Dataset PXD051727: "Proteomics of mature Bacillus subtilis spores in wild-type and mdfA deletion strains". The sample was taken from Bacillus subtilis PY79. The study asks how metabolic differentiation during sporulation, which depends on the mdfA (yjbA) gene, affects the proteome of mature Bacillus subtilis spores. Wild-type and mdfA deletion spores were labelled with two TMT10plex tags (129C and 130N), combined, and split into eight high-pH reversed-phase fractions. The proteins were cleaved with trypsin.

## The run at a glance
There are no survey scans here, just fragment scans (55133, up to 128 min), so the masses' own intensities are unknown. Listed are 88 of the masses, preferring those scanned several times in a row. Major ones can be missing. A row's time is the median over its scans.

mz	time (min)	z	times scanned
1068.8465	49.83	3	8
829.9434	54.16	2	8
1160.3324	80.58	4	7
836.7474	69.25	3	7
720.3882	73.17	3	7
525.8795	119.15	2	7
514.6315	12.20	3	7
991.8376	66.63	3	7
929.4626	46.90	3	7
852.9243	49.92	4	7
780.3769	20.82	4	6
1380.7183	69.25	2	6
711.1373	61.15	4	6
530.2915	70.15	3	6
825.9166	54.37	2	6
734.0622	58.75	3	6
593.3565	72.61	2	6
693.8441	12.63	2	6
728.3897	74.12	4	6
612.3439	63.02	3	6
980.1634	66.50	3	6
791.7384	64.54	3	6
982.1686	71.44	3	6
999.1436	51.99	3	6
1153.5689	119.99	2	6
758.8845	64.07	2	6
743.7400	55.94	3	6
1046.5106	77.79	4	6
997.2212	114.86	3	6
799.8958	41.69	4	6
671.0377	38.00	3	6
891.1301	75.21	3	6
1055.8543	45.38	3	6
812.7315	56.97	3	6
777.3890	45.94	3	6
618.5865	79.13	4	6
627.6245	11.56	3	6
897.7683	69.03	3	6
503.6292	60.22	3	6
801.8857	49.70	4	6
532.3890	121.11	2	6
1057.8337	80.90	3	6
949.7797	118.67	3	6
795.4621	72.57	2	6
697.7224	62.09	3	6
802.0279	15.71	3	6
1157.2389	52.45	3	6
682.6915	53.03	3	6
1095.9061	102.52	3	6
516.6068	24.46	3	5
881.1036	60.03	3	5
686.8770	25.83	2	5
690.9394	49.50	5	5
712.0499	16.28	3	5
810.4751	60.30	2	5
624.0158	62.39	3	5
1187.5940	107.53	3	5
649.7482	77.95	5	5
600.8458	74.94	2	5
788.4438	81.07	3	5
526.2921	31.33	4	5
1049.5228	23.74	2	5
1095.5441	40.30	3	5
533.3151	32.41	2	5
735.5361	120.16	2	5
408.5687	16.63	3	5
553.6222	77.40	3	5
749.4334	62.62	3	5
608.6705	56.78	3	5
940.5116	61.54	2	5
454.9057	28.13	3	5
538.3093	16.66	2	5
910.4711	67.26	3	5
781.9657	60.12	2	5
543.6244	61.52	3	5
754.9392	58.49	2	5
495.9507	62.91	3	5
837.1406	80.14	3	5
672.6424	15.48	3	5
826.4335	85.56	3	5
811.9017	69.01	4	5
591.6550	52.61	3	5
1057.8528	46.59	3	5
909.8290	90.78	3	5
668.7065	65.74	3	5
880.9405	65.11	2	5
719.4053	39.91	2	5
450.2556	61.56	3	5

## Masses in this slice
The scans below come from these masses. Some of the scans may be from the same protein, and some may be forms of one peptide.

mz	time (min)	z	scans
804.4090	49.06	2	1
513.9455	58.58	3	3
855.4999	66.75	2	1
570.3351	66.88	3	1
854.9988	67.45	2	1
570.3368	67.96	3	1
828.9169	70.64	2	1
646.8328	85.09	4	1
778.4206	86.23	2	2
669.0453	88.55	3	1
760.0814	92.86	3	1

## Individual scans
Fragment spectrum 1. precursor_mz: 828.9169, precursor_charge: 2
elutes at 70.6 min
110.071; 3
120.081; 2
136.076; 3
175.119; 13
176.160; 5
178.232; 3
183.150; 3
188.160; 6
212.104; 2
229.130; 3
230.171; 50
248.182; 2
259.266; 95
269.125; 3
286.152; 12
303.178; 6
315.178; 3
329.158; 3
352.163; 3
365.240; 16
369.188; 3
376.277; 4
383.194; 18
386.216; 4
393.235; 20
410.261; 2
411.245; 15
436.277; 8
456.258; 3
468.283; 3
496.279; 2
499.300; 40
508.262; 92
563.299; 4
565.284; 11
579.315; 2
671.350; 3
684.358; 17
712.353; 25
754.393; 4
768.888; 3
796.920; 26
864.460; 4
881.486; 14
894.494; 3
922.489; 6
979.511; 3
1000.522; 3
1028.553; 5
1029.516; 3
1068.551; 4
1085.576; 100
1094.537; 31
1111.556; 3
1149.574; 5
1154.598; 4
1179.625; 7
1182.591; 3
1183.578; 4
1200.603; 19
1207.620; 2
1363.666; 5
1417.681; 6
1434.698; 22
Call: (tmt)-YN(deam)GFPLGDIM(ox)QR (99%)
Fragment ions:
110.071; 3 "none"
120.081; 2 "imm. F"
136.076; 3 "imm. Y"
175.119; 13 "y1"
176.160; 5 "none"
178.232; 3 "none"
183.150; 3 "none"
188.160; 6 "none"
212.104; 2 "none"
229.130; 3 "none"
230.171; 50 "intact tag"
248.182; 2 "none"
259.266; 95 "none"
269.125; 3 "none"
286.152; 12 "y2-NH3"
303.178; 6 "y2"
315.178; 3 "none"
329.158; 3 "none"
352.163; 3 "none"
365.240; 16 "a1"
369.188; 3 "none"
376.277; 4 "none"
383.194; 18 "internal PLGD"
386.216; 4 "y3-CH4SO"
393.235; 20 "b1"
410.261; 2 "none"
411.245; 15 "none"
436.277; 8 "none"
456.258; 3 "none"
468.283; 3 "none"
496.279; 2 "internal PLGDI"
499.300; 40 "y4-CH4SO"
508.262; 92 "b2"
563.299; 4 "y4"
565.284; 11 "b3"
579.315; 2 "none"
671.350; 3 "y6-CH4SO"
684.358; 17 "a4"
712.353; 25 "b4"
754.393; 4 "none"
768.888; 3 "none"
796.920; 26 "prec-CH4SO^2"
864.460; 4 "none"
881.486; 14 "y8-CH4SO"
894.494; 3 "a6"
922.489; 6 "b6"
979.511; 3 "b7"
1000.522; 3 "none"
1028.553; 5 "y9-CH4SO"
1029.516; 3 "none"
1068.551; 4 "none"
1085.576; 100 "y10-CH4SO"
1094.537; 31 "b8"
1111.556; 3 "none"
1149.574; 5 "y10"
1154.598; 4 "none"
1179.625; 7 "a9"
1182.591; 3 "none"
1183.578; 4 "none"
1200.603; 19 "y11-CH4SO"
1207.620; 2 "b9"
1363.666; 5 "none"
1417.681; 6 "none"
1434.698; 22 "none"

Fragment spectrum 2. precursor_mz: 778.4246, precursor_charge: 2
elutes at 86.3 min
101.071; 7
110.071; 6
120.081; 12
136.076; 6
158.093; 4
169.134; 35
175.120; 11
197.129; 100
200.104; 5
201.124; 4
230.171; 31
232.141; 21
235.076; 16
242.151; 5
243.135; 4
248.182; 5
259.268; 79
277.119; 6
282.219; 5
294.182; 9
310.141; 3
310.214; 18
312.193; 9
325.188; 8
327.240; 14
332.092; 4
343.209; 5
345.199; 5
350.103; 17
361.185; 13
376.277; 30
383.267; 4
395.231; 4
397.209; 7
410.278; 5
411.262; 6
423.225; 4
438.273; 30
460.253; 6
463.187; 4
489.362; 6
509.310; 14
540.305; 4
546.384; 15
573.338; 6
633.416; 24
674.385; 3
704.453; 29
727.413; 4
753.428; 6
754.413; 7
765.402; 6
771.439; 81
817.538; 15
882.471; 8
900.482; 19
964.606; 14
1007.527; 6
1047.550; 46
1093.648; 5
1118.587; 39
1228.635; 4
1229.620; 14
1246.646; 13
Call: M(ox)SDLEFLASGLK(tmt) (90%)
Fragment ions:
101.071; 7 "none"
110.071; 6 "none"
120.081; 12 "imm. F"
136.076; 6 "none"
158.093; 4 "none"
169.134; 35 "none"
175.120; 11 "none"
197.129; 100 "none"
200.104; 5 "none"
201.124; 4 "none"
230.171; 31 "intact tag"
232.141; 21 "none"
235.076; 16 "b2"
242.151; 5 "none"
243.135; 4 "none"
248.182; 5 "none"
259.268; 79 "none"
277.119; 6 "none"
282.219; 5 "none"
294.182; 9 "none"
310.141; 3 "none"
310.214; 18 "none"
312.193; 9 "none"
325.188; 8 "none"
327.240; 14 "none"
332.092; 4 "b3-H2O"
343.209; 5 "none"
345.199; 5 "none"
350.103; 17 "b3"
361.185; 13 "none"
376.277; 30 "y1"
383.267; 4 "none"
395.231; 4 "none"
397.209; 7 "none"
410.278; 5 "none"
411.262; 6 "none"
423.225; 4 "none"
438.273; 30 "none"
460.253; 6 "none"
463.187; 4 "b4"
489.362; 6 "y2"
509.310; 14 "none"
540.305; 4 "none"
546.384; 15 "y3"
573.338; 6 "none"
633.416; 24 "y4"
674.385; 3 "none"
704.453; 29 "y5"
727.413; 4 "none"
753.428; 6 "none"
754.413; 7 "none"
765.402; 6 "none"
771.439; 81 "none"
817.538; 15 "y6"
882.471; 8 "none"
900.482; 19 "none"
964.606; 14 "y7"
1007.527; 6 "none"
1047.550; 46 "none"
1093.648; 5 "y8"
1118.587; 39 "none"
1228.635; 4 "none"
1229.620; 14 "none"
1246.646; 13 "none"

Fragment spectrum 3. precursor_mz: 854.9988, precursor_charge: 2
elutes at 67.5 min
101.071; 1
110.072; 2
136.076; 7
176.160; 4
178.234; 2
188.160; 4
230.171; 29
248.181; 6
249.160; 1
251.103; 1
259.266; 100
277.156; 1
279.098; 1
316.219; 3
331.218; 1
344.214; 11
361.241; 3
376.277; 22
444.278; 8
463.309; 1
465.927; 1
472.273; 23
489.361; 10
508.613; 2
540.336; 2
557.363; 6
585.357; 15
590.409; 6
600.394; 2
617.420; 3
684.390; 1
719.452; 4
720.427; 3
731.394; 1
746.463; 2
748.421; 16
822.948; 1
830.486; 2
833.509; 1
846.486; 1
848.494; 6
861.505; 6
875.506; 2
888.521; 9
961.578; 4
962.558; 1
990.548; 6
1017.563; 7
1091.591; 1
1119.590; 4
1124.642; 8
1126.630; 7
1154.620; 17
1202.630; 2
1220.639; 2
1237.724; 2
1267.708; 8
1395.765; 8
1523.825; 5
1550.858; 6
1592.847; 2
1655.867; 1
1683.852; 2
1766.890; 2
Call: (tmt)-NQIYIEETLK(tmt) (99%)
Fragment ions:
101.071; 1 "imm. Q"
110.072; 2 "none"
136.076; 7 "imm. Y"
176.160; 4 "none"
178.234; 2 "none"
188.160; 4 "none"
230.171; 29 "intact tag"
248.181; 6 "none"
249.160; 1 "internal IY-CO"
251.103; 1 "none"
259.266; 100 "none"
277.156; 1 "internal IY"
279.098; 1 "none"
316.219; 3 "a1"
331.218; 1 "none"
344.214; 11 "b1"
361.241; 3 "none"
376.277; 22 "y1"
444.278; 8 "a2"
463.309; 1 "none"
465.927; 1 "none"
472.273; 23 "b2"
489.361; 10 "y2"
508.613; 2 "none"
540.336; 2 "none"
557.363; 6 "a3"
585.357; 15 "b3"
590.409; 6 "y3"
600.394; 2 "none"
617.420; 3 "none"
684.390; 1 "none"
719.452; 4 "y4"
720.427; 3 "a4"
731.394; 1 "b4-NH3"
746.463; 2 "none"
748.421; 16 "b4"
822.948; 1 "none"
830.486; 2 "y5-H2O"
833.509; 1 "a5"
846.486; 1 "prec-NH3^2"
848.494; 6 "y5"
861.505; 6 "b5"
875.506; 2 "none"
888.521; 9 "none"
961.578; 4 "y6"
962.558; 1 "a6"
990.548; 6 "b6"
1017.563; 7 "none"
1091.591; 1 "a7"
1119.590; 4 "b7"
1124.642; 8 "y7"
1126.630; 7 "none"
1154.620; 17 "none"
1202.630; 2 "b8-H2O"
1220.639; 2 "b8"
1237.724; 2 "y8"
1267.708; 8 "none"
1395.765; 8 "none"
1523.825; 5 "none"
1550.858; 6 "none"
1592.847; 2 "none"
1655.867; 1 "none"
1683.852; 2 "none"
1766.890; 2 "none"

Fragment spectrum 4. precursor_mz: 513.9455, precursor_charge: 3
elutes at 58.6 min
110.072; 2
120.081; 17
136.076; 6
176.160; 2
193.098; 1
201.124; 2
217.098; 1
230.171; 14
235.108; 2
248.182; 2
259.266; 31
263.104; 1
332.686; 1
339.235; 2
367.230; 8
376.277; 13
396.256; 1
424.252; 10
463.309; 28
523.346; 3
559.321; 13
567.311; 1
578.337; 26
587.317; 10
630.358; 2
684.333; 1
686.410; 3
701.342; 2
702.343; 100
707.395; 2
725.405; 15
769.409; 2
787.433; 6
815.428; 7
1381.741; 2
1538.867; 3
Call: (tmt)-HGYDIFDSK(tmt) (99%)
Fragment ions:
110.072; 2 "imm. H"
120.081; 17 "imm. F"
136.076; 6 "imm. Y"
176.160; 2 "none"
193.098; 1 "none"
201.124; 2 "none"
217.098; 1 "none"
230.171; 14 "intact tag"
235.108; 2 "internal FD-CO"
248.182; 2 "none"
259.266; 31 "none"
263.104; 1 "internal FD"
332.686; 1 "none"
339.235; 2 "a1"
367.230; 8 "b1"
376.277; 13 "y1"
396.256; 1 "a2"
424.252; 10 "b2"
463.309; 28 "y2"
523.346; 3 "none"
559.321; 13 "a3"
567.311; 1 "none"
578.337; 26 "y3"
587.317; 10 "b3"
630.358; 2 "none"
684.333; 1 "b4-H2O"
686.410; 3 "none"
701.342; 2 "none"
702.343; 100 "b4"
707.395; 2 "y4-H2O"
725.405; 15 "y4"
769.409; 2 "none"
787.433; 6 "a5"
815.428; 7 "b5"
1381.741; 2 "none"
1538.867; 3 "none"

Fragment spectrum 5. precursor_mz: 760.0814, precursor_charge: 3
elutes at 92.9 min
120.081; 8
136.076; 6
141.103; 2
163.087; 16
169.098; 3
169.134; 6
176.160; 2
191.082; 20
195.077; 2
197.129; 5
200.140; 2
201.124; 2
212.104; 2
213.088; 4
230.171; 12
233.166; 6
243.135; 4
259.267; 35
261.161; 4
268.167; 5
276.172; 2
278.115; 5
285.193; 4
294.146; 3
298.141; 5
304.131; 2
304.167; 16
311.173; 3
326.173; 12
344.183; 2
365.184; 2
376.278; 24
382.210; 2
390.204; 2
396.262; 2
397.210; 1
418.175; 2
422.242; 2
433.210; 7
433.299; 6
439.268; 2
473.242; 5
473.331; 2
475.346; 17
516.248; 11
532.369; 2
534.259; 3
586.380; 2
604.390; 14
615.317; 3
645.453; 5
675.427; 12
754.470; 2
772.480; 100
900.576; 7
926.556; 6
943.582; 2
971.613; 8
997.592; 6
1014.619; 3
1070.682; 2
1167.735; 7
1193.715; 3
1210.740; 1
Call: unknown

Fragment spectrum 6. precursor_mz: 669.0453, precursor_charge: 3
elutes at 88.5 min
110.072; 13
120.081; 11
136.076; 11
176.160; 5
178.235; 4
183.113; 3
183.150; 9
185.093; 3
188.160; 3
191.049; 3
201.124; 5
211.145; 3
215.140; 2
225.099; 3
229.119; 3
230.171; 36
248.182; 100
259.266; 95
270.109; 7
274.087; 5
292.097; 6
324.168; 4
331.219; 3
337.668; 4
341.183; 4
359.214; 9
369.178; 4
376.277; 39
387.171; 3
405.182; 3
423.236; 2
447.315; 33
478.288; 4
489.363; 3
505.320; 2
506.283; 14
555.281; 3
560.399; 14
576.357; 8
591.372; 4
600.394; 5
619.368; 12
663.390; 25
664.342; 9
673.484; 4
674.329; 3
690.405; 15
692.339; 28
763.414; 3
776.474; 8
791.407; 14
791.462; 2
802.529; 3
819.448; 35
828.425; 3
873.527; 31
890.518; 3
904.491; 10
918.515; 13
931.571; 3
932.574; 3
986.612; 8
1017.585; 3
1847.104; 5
Call: IDPGDVVSHVLPLSEAK(tmt) (99%)
Fragment ions:
110.072; 13 "imm. H"
120.081; 11 "none"
136.076; 11 "none"
176.160; 5 "none"
178.235; 4 "none"
183.113; 3 "none"
183.150; 9 "none"
185.093; 3 "none"
188.160; 3 "none"
191.049; 3 "none"
201.124; 5 "a2"
211.145; 3 "none"
215.140; 2 "none"
225.099; 3 "none"
229.119; 3 "b2"
230.171; 36 "intact tag"
248.182; 100 "none"
259.266; 95 "none"
270.109; 7 "internal DPG"
274.087; 5 "none"
292.097; 6 "none"
324.168; 4 "internal VSH"
331.219; 3 "none"
337.668; 4 "none"
341.183; 4 "none"
359.214; 9 "none"
369.178; 4 "internal PGDV"
376.277; 39 "y1"
387.171; 3 "none"
405.182; 3 "none"
423.236; 2 "internal VVSH"
447.315; 33 "y2"
478.288; 4 "none"
489.363; 3 "none"
505.320; 2 "none"
506.283; 14 "none"
555.281; 3 "internal PGDVVS"
560.399; 14 "none"
576.357; 8 "y3"
591.372; 4 "none"
600.394; 5 "none"
619.368; 12 "none"
663.390; 25 "y4"
664.342; 9 "none"
673.484; 4 "none"
674.329; 3 "none"
690.405; 15 "none"
692.339; 28 "none"
763.414; 3 "none"
776.474; 8 "y5"
791.407; 14 "none"
791.462; 2 "none"
802.529; 3 "none"
819.448; 35 "none"
828.425; 3 "none"
873.527; 31 "y6"
890.518; 3 "none"
904.491; 10 "none"
918.515; 13 "none"
931.571; 3 "none"
932.574; 3 "none"
986.612; 8 "y7"
1017.585; 3 "none"
1847.104; 5 "none"

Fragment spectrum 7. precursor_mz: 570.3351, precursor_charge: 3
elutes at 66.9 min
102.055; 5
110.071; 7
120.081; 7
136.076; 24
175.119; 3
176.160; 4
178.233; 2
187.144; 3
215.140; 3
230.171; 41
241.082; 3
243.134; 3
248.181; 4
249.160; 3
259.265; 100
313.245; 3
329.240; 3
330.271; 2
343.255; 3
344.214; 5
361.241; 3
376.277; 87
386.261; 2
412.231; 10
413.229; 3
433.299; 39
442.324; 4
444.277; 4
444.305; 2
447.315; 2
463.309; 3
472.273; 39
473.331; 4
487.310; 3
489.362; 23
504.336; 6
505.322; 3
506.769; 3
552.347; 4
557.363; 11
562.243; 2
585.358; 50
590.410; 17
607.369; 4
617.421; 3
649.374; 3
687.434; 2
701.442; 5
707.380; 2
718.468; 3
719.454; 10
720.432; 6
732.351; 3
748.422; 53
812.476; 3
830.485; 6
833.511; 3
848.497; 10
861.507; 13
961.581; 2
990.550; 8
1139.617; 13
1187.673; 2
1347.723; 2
Same neutral mass as scan 3, in a different charge state. Recurring here: scan 3's b5, b6, y1, y2, y3, y4, y5 and y6.
Call: (tmt)-NQIYIEETLK(tmt) (99%)
Fragment ions:
102.055; 5 "imm. E"
110.071; 7 "none"
120.081; 7 "none"
136.076; 24 "imm. Y"
175.119; 3 "none"
176.160; 4 "none"
178.233; 2 "none"
187.144; 3 "internal TL-CO"
215.140; 3 "internal TL"
230.171; 41 "intact tag"
241.082; 3 "none"
243.134; 3 "internal IE"
248.181; 4 "none"
249.160; 3 "none"
259.265; 100 "none"
313.245; 3 "none"
329.240; 3 "none"
330.271; 2 "none"
343.255; 3 "none"
344.214; 5 "b1"
361.241; 3 "none"
376.277; 87 "y1"
386.261; 2 "none"
412.231; 10 "none"
413.229; 3 "none"
433.299; 39 "none"
442.324; 4 "none"
444.277; 4 "a2"
444.305; 2 "none"
447.315; 2 "none"
463.309; 3 "none"
472.273; 39 "b2"
473.331; 4 "none"
487.310; 3 "none"
489.362; 23 "y2"
504.336; 6 "none"
505.322; 3 "none"
506.769; 3 "none"
552.347; 4 "none"
557.363; 11 "a3"
562.243; 2 "none"
585.358; 50 "b3"
590.410; 17 "y3"
607.369; 4 "none"
617.421; 3 "none"
649.374; 3 "none"
687.434; 2 "none"
701.442; 5 "y4-H2O"
707.380; 2 "none"
718.468; 3 "none"
719.454; 10 "y4"
720.432; 6 "a4"
732.351; 3 "none"
748.422; 53 "b4"
812.476; 3 "none"
830.485; 6 "y5-H2O"
833.511; 3 "a5"
848.497; 10 "y5"
861.507; 13 "b5"
961.581; 2 "y6"
990.550; 8 "b6"
1139.617; 13 "none"
1187.673; 2 "none"
1347.723; 2 "none"

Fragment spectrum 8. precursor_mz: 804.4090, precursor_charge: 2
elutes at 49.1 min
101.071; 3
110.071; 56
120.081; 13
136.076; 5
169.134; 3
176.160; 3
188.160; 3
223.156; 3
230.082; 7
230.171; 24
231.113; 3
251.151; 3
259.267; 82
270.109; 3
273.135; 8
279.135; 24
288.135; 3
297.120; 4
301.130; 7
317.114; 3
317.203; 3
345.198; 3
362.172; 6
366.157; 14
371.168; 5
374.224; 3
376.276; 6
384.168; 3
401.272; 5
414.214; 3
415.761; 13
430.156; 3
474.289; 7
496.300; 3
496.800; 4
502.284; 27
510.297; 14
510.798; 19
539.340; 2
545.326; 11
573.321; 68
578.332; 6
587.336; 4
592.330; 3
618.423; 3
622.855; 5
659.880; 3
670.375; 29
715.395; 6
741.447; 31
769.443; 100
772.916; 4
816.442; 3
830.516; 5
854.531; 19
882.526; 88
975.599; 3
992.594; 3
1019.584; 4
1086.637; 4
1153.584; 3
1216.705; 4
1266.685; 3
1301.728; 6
Call: (tmt)-SGQAPVIHYM(ox)PY (99%)
Fragment ions:
101.071; 3 "imm. Q"
110.071; 56 "imm. H"
120.081; 13 "none"
136.076; 5 "imm. Y"
169.134; 3 "none"
176.160; 3 "none"
188.160; 3 "none"
223.156; 3 "internal IH-CO"
230.082; 7 "none"
230.171; 24 "intact tag"
231.113; 3 "none"
251.151; 3 "internal IH"
259.267; 82 "none"
270.109; 3 "none"
273.135; 8 "internal HY-CO"
279.135; 24 "y2"
288.135; 3 "none"
297.120; 4 "none"
301.130; 7 "internal HY"
317.114; 3 "none"
317.203; 3 "b1"
345.198; 3 "none"
362.172; 6 "y3-CH4SO"
366.157; 14 "none"
371.168; 5 "none"
374.224; 3 "b2"
376.276; 6 "none"
384.168; 3 "none"
401.272; 5 "none"
414.214; 3 "internal IHY"
415.761; 13 "none"
430.156; 3 "none"
474.289; 7 "a3"
496.300; 3 "none"
496.800; 4 "none"
502.284; 27 "b3"
510.297; 14 "b8^2"
510.798; 19 "none"
539.340; 2 "none"
545.326; 11 "a4"
573.321; 68 "b4"
578.332; 6 "none"
587.336; 4 "none"
592.330; 3 "none"
618.423; 3 "none"
622.855; 5 "none"
659.880; 3 "none"
670.375; 29 "b5"
715.395; 6 "none"
741.447; 31 "a6"
769.443; 100 "b6"
772.916; 4 "none"
816.442; 3 "none"
830.516; 5 "none"
854.531; 19 "a7"
882.526; 88 "b7"
975.599; 3 "none"
992.594; 3 "none"
1019.584; 4 "b8"
1086.637; 4 "none"
1153.584; 3 "none"
1216.705; 4 "none"
1266.685; 3 "none"
1301.728; 6 "none"

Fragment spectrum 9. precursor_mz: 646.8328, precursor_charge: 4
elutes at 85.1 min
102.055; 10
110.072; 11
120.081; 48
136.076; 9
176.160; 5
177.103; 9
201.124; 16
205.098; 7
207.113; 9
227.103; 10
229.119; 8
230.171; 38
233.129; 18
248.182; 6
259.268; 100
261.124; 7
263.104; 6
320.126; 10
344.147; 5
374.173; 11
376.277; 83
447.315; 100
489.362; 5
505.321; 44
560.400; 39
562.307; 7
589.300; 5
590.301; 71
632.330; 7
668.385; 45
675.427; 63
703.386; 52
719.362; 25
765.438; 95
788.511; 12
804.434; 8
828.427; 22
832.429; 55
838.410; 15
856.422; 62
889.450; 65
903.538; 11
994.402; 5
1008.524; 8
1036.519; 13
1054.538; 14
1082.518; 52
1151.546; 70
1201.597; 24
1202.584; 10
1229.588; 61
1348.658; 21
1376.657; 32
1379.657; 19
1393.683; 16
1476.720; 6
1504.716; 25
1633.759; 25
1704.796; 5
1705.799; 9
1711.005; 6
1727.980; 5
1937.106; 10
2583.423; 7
Call: (tmt)-EC(cam)LSHPEFFQEAIPYEK(tmt) isolated at M+2 (99%)
Fragment ions:
102.055; 10 "imm. E"
110.072; 11 "imm. H"
120.081; 48 "imm. F"
136.076; 9 "imm. Y"
176.160; 5 "none"
177.103; 9 "none"
201.124; 16 "none"
205.098; 7 "none"
207.113; 9 "none"
227.103; 10 "none"
229.119; 8 "none"
230.171; 38 "intact tag"
233.129; 18 "none"
248.182; 6 "none"
259.268; 100 "none"
261.124; 7 "none"
263.104; 6 "none"
320.126; 10 "none"
344.147; 5 "none"
374.173; 11 "internal PEF"
376.277; 83 "y1"
447.315; 100 "none"
489.362; 5 "none"
505.321; 44 "y2"
560.400; 39 "none"
562.307; 7 "none"
589.300; 5 "none"
590.301; 71 "none"
632.330; 7 "b3"
668.385; 45 "y3"
675.427; 63 "none"
703.386; 52 "none"
719.362; 25 "b4"
765.438; 95 "y4"
788.511; 12 "none"
804.434; 8 "none"
828.427; 22 "a5"
832.429; 55 "none"
838.410; 15 "b5-H2O"
856.422; 62 "b5"
889.450; 65 "none"
903.538; 11 "none"
994.402; 5 "none"
1008.524; 8 "none"
1036.519; 13 "none"
1054.538; 14 "none"
1082.518; 52 "b7"
1151.546; 70 "none"
1201.597; 24 "a8"
1202.584; 10 "none"
1229.588; 61 "b8"
1348.658; 21 "a9"
1376.657; 32 "b9"
1379.657; 19 "none"
1393.683; 16 "none"
1476.720; 6 "a10"
1504.716; 25 "b10"
1633.759; 25 "b11"
1704.796; 5 "b12"
1705.799; 9 "b12 M+1"
1711.005; 6 "none"
1727.980; 5 "none"
1937.106; 10 "none"
2583.423; 7 "none"

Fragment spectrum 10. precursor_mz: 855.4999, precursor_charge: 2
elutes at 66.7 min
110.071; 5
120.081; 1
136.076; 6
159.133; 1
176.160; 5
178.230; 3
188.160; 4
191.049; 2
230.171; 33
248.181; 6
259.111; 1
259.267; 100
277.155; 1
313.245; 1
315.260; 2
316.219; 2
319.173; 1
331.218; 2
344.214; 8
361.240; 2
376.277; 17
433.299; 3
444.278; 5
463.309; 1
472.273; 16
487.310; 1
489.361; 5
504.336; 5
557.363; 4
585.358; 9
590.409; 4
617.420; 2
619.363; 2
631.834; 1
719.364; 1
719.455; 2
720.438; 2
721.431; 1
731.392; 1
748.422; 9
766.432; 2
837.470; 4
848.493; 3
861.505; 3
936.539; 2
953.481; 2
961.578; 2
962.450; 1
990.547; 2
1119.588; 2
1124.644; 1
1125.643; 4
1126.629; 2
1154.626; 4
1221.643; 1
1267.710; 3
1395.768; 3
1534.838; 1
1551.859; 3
Call: (tmt)-NQIYIEETLK(tmt) isolated at M+1 (99%)
Fragment ions:
110.071; 5 "none"
120.081; 1 "none"
136.076; 6 "imm. Y"
159.133; 1 "none"
176.160; 5 "none"
178.230; 3 "none"
188.160; 4 "none"
191.049; 2 "none"
230.171; 33 "intact tag"
248.181; 6 "none"
259.111; 1 "none"
259.267; 100 "none"
277.155; 1 "none"
313.245; 1 "none"
315.260; 2 "none"
316.219; 2 "a1"
319.173; 1 "none"
331.218; 2 "none"
344.214; 8 "b1"
361.240; 2 "none"
376.277; 17 "y1"
433.299; 3 "none"
444.278; 5 "a2"
463.309; 1 "none"
472.273; 16 "b2"
487.310; 1 "none"
489.361; 5 "y2"
504.336; 5 "none"
557.363; 4 "a3"
585.358; 9 "b3"
590.409; 4 "y3"
617.420; 2 "none"
619.363; 2 "y8^2"
631.834; 1 "none"
719.364; 1 "none"
719.455; 2 "y4"
720.438; 2 "none"
721.431; 1 "none"
731.392; 1 "b4-NH3"
748.422; 9 "b4"
766.432; 2 "none"
837.470; 4 "none"
848.493; 3 "y5"
861.505; 3 "b5"
936.539; 2 "none"
953.481; 2 "none"
961.578; 2 "y6"
962.450; 1 "none"
990.547; 2 "b6"
1119.588; 2 "b7"
1124.644; 1 "y7"
1125.643; 4 "y7 M+1"
1126.629; 2 "none"
1154.626; 4 "none"
1221.643; 1 "none"
1267.710; 3 "none"
1395.768; 3 "none"
1534.838; 1 "none"
1551.859; 3 "none"

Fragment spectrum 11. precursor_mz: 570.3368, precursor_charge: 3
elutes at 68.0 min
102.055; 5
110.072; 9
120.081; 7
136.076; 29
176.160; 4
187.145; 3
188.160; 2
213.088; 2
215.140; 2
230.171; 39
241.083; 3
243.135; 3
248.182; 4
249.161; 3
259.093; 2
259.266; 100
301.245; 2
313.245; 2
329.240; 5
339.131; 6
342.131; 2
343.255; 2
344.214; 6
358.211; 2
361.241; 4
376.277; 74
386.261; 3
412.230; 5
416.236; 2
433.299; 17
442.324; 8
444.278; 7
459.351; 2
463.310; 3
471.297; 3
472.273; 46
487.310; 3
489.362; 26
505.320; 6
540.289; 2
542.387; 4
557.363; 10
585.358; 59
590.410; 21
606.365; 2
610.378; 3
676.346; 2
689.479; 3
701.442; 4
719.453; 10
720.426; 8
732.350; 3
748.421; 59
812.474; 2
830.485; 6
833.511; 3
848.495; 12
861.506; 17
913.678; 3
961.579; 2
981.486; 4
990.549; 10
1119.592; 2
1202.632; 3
The same precursor as scan 7. Recurring here: scan 7's b5, b6, y1, y2, y3, y4, y5 and y6.
Call: (tmt)-NQIYIEETLK(tmt) (99%)
Fragment ions:
102.055; 5 "imm. E"
110.072; 9 "none"
120.081; 7 "none"
136.076; 29 "imm. Y"
176.160; 4 "none"
187.145; 3 "internal TL-CO"
188.160; 2 "none"
213.088; 2 "none"
215.140; 2 "internal TL"
230.171; 39 "intact tag"
241.083; 3 "internal EE-H2O"
243.135; 3 "internal IE"
248.182; 4 "none"
249.161; 3 "none"
259.093; 2 "internal EE"
259.266; 100 "none"
301.245; 2 "none"
313.245; 2 "none"
329.240; 5 "none"
339.131; 6 "none"
342.131; 2 "none"
343.255; 2 "none"
344.214; 6 "b1"
358.211; 2 "none"
361.241; 4 "none"
376.277; 74 "y1"
386.261; 3 "none"
412.230; 5 "none"
416.236; 2 "y5-NH3^2"
433.299; 17 "none"
442.324; 8 "none"
444.278; 7 "a2"
459.351; 2 "none"
463.310; 3 "none"
471.297; 3 "none"
472.273; 46 "b2"
487.310; 3 "none"
489.362; 26 "y2"
505.320; 6 "none"
540.289; 2 "none"
542.387; 4 "none"
557.363; 10 "a3"
585.358; 59 "b3"
590.410; 21 "y3"
606.365; 2 "none"
610.378; 3 "none"
676.346; 2 "none"
689.479; 3 "none"
701.442; 4 "y4-H2O"
719.453; 10 "y4"
720.426; 8 "a4"
732.350; 3 "none"
748.421; 59 "b4"
812.474; 2 "none"
830.485; 6 "y5-H2O"
833.511; 3 "a5"
848.495; 12 "y5"
861.506; 17 "b5"
913.678; 3 "none"
961.579; 2 "y6"
981.486; 4 "none"
990.549; 10 "b6"
1119.592; 2 "b7"
1202.632; 3 "b8-H2O"

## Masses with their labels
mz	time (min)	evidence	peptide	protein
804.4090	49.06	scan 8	(tmt)-SGQAPVIHYM(ox)PY	adhB
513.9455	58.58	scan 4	(tmt)-HGYDIFDSK(tmt)	adhB
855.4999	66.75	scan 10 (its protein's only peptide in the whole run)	(tmt)-NQIYIEETLK(tmt) isolated at M+1	bcsA (rests on one peptide)
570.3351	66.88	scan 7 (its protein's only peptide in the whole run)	(tmt)-NQIYIEETLK(tmt)	bcsA (rests on one peptide)
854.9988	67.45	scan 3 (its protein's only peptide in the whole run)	(tmt)-NQIYIEETLK(tmt)	bcsA (rests on one peptide)
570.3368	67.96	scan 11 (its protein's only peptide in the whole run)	(tmt)-NQIYIEETLK(tmt)	bcsA (rests on one peptide)
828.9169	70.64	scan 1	(tmt)-YN(deam)GFPLGDIM(ox)QR	adhB
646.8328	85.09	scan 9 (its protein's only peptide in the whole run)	(tmt)-EC(cam)LSHPEFFQEAIPYEK(tmt) isolated at M+2	bcsA (rests on one peptide)
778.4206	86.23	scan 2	M(ox)SDLEFLASGLK(tmt)	adhB
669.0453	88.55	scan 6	IDPGDVVSHVLPLSEAK(tmt)	adhB
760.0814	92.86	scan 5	not assigned	-

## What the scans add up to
- Scans 1, 2, 4, 6 and 8: 5 peptides of Uncharacterized zinc-type alcohol dehydrogenase-like protein AdhB (adhB, O06012). These scans cover residues 261-272, 304-315, 321-332 and 342-367 of its 378 residues.
- Scans 3, 7, 9, 10 and 11: 2 peptides of Putative chalcone synthase (bcsA, P54157). These scans cover residues 70-79 and 87-103 of its 365 residues.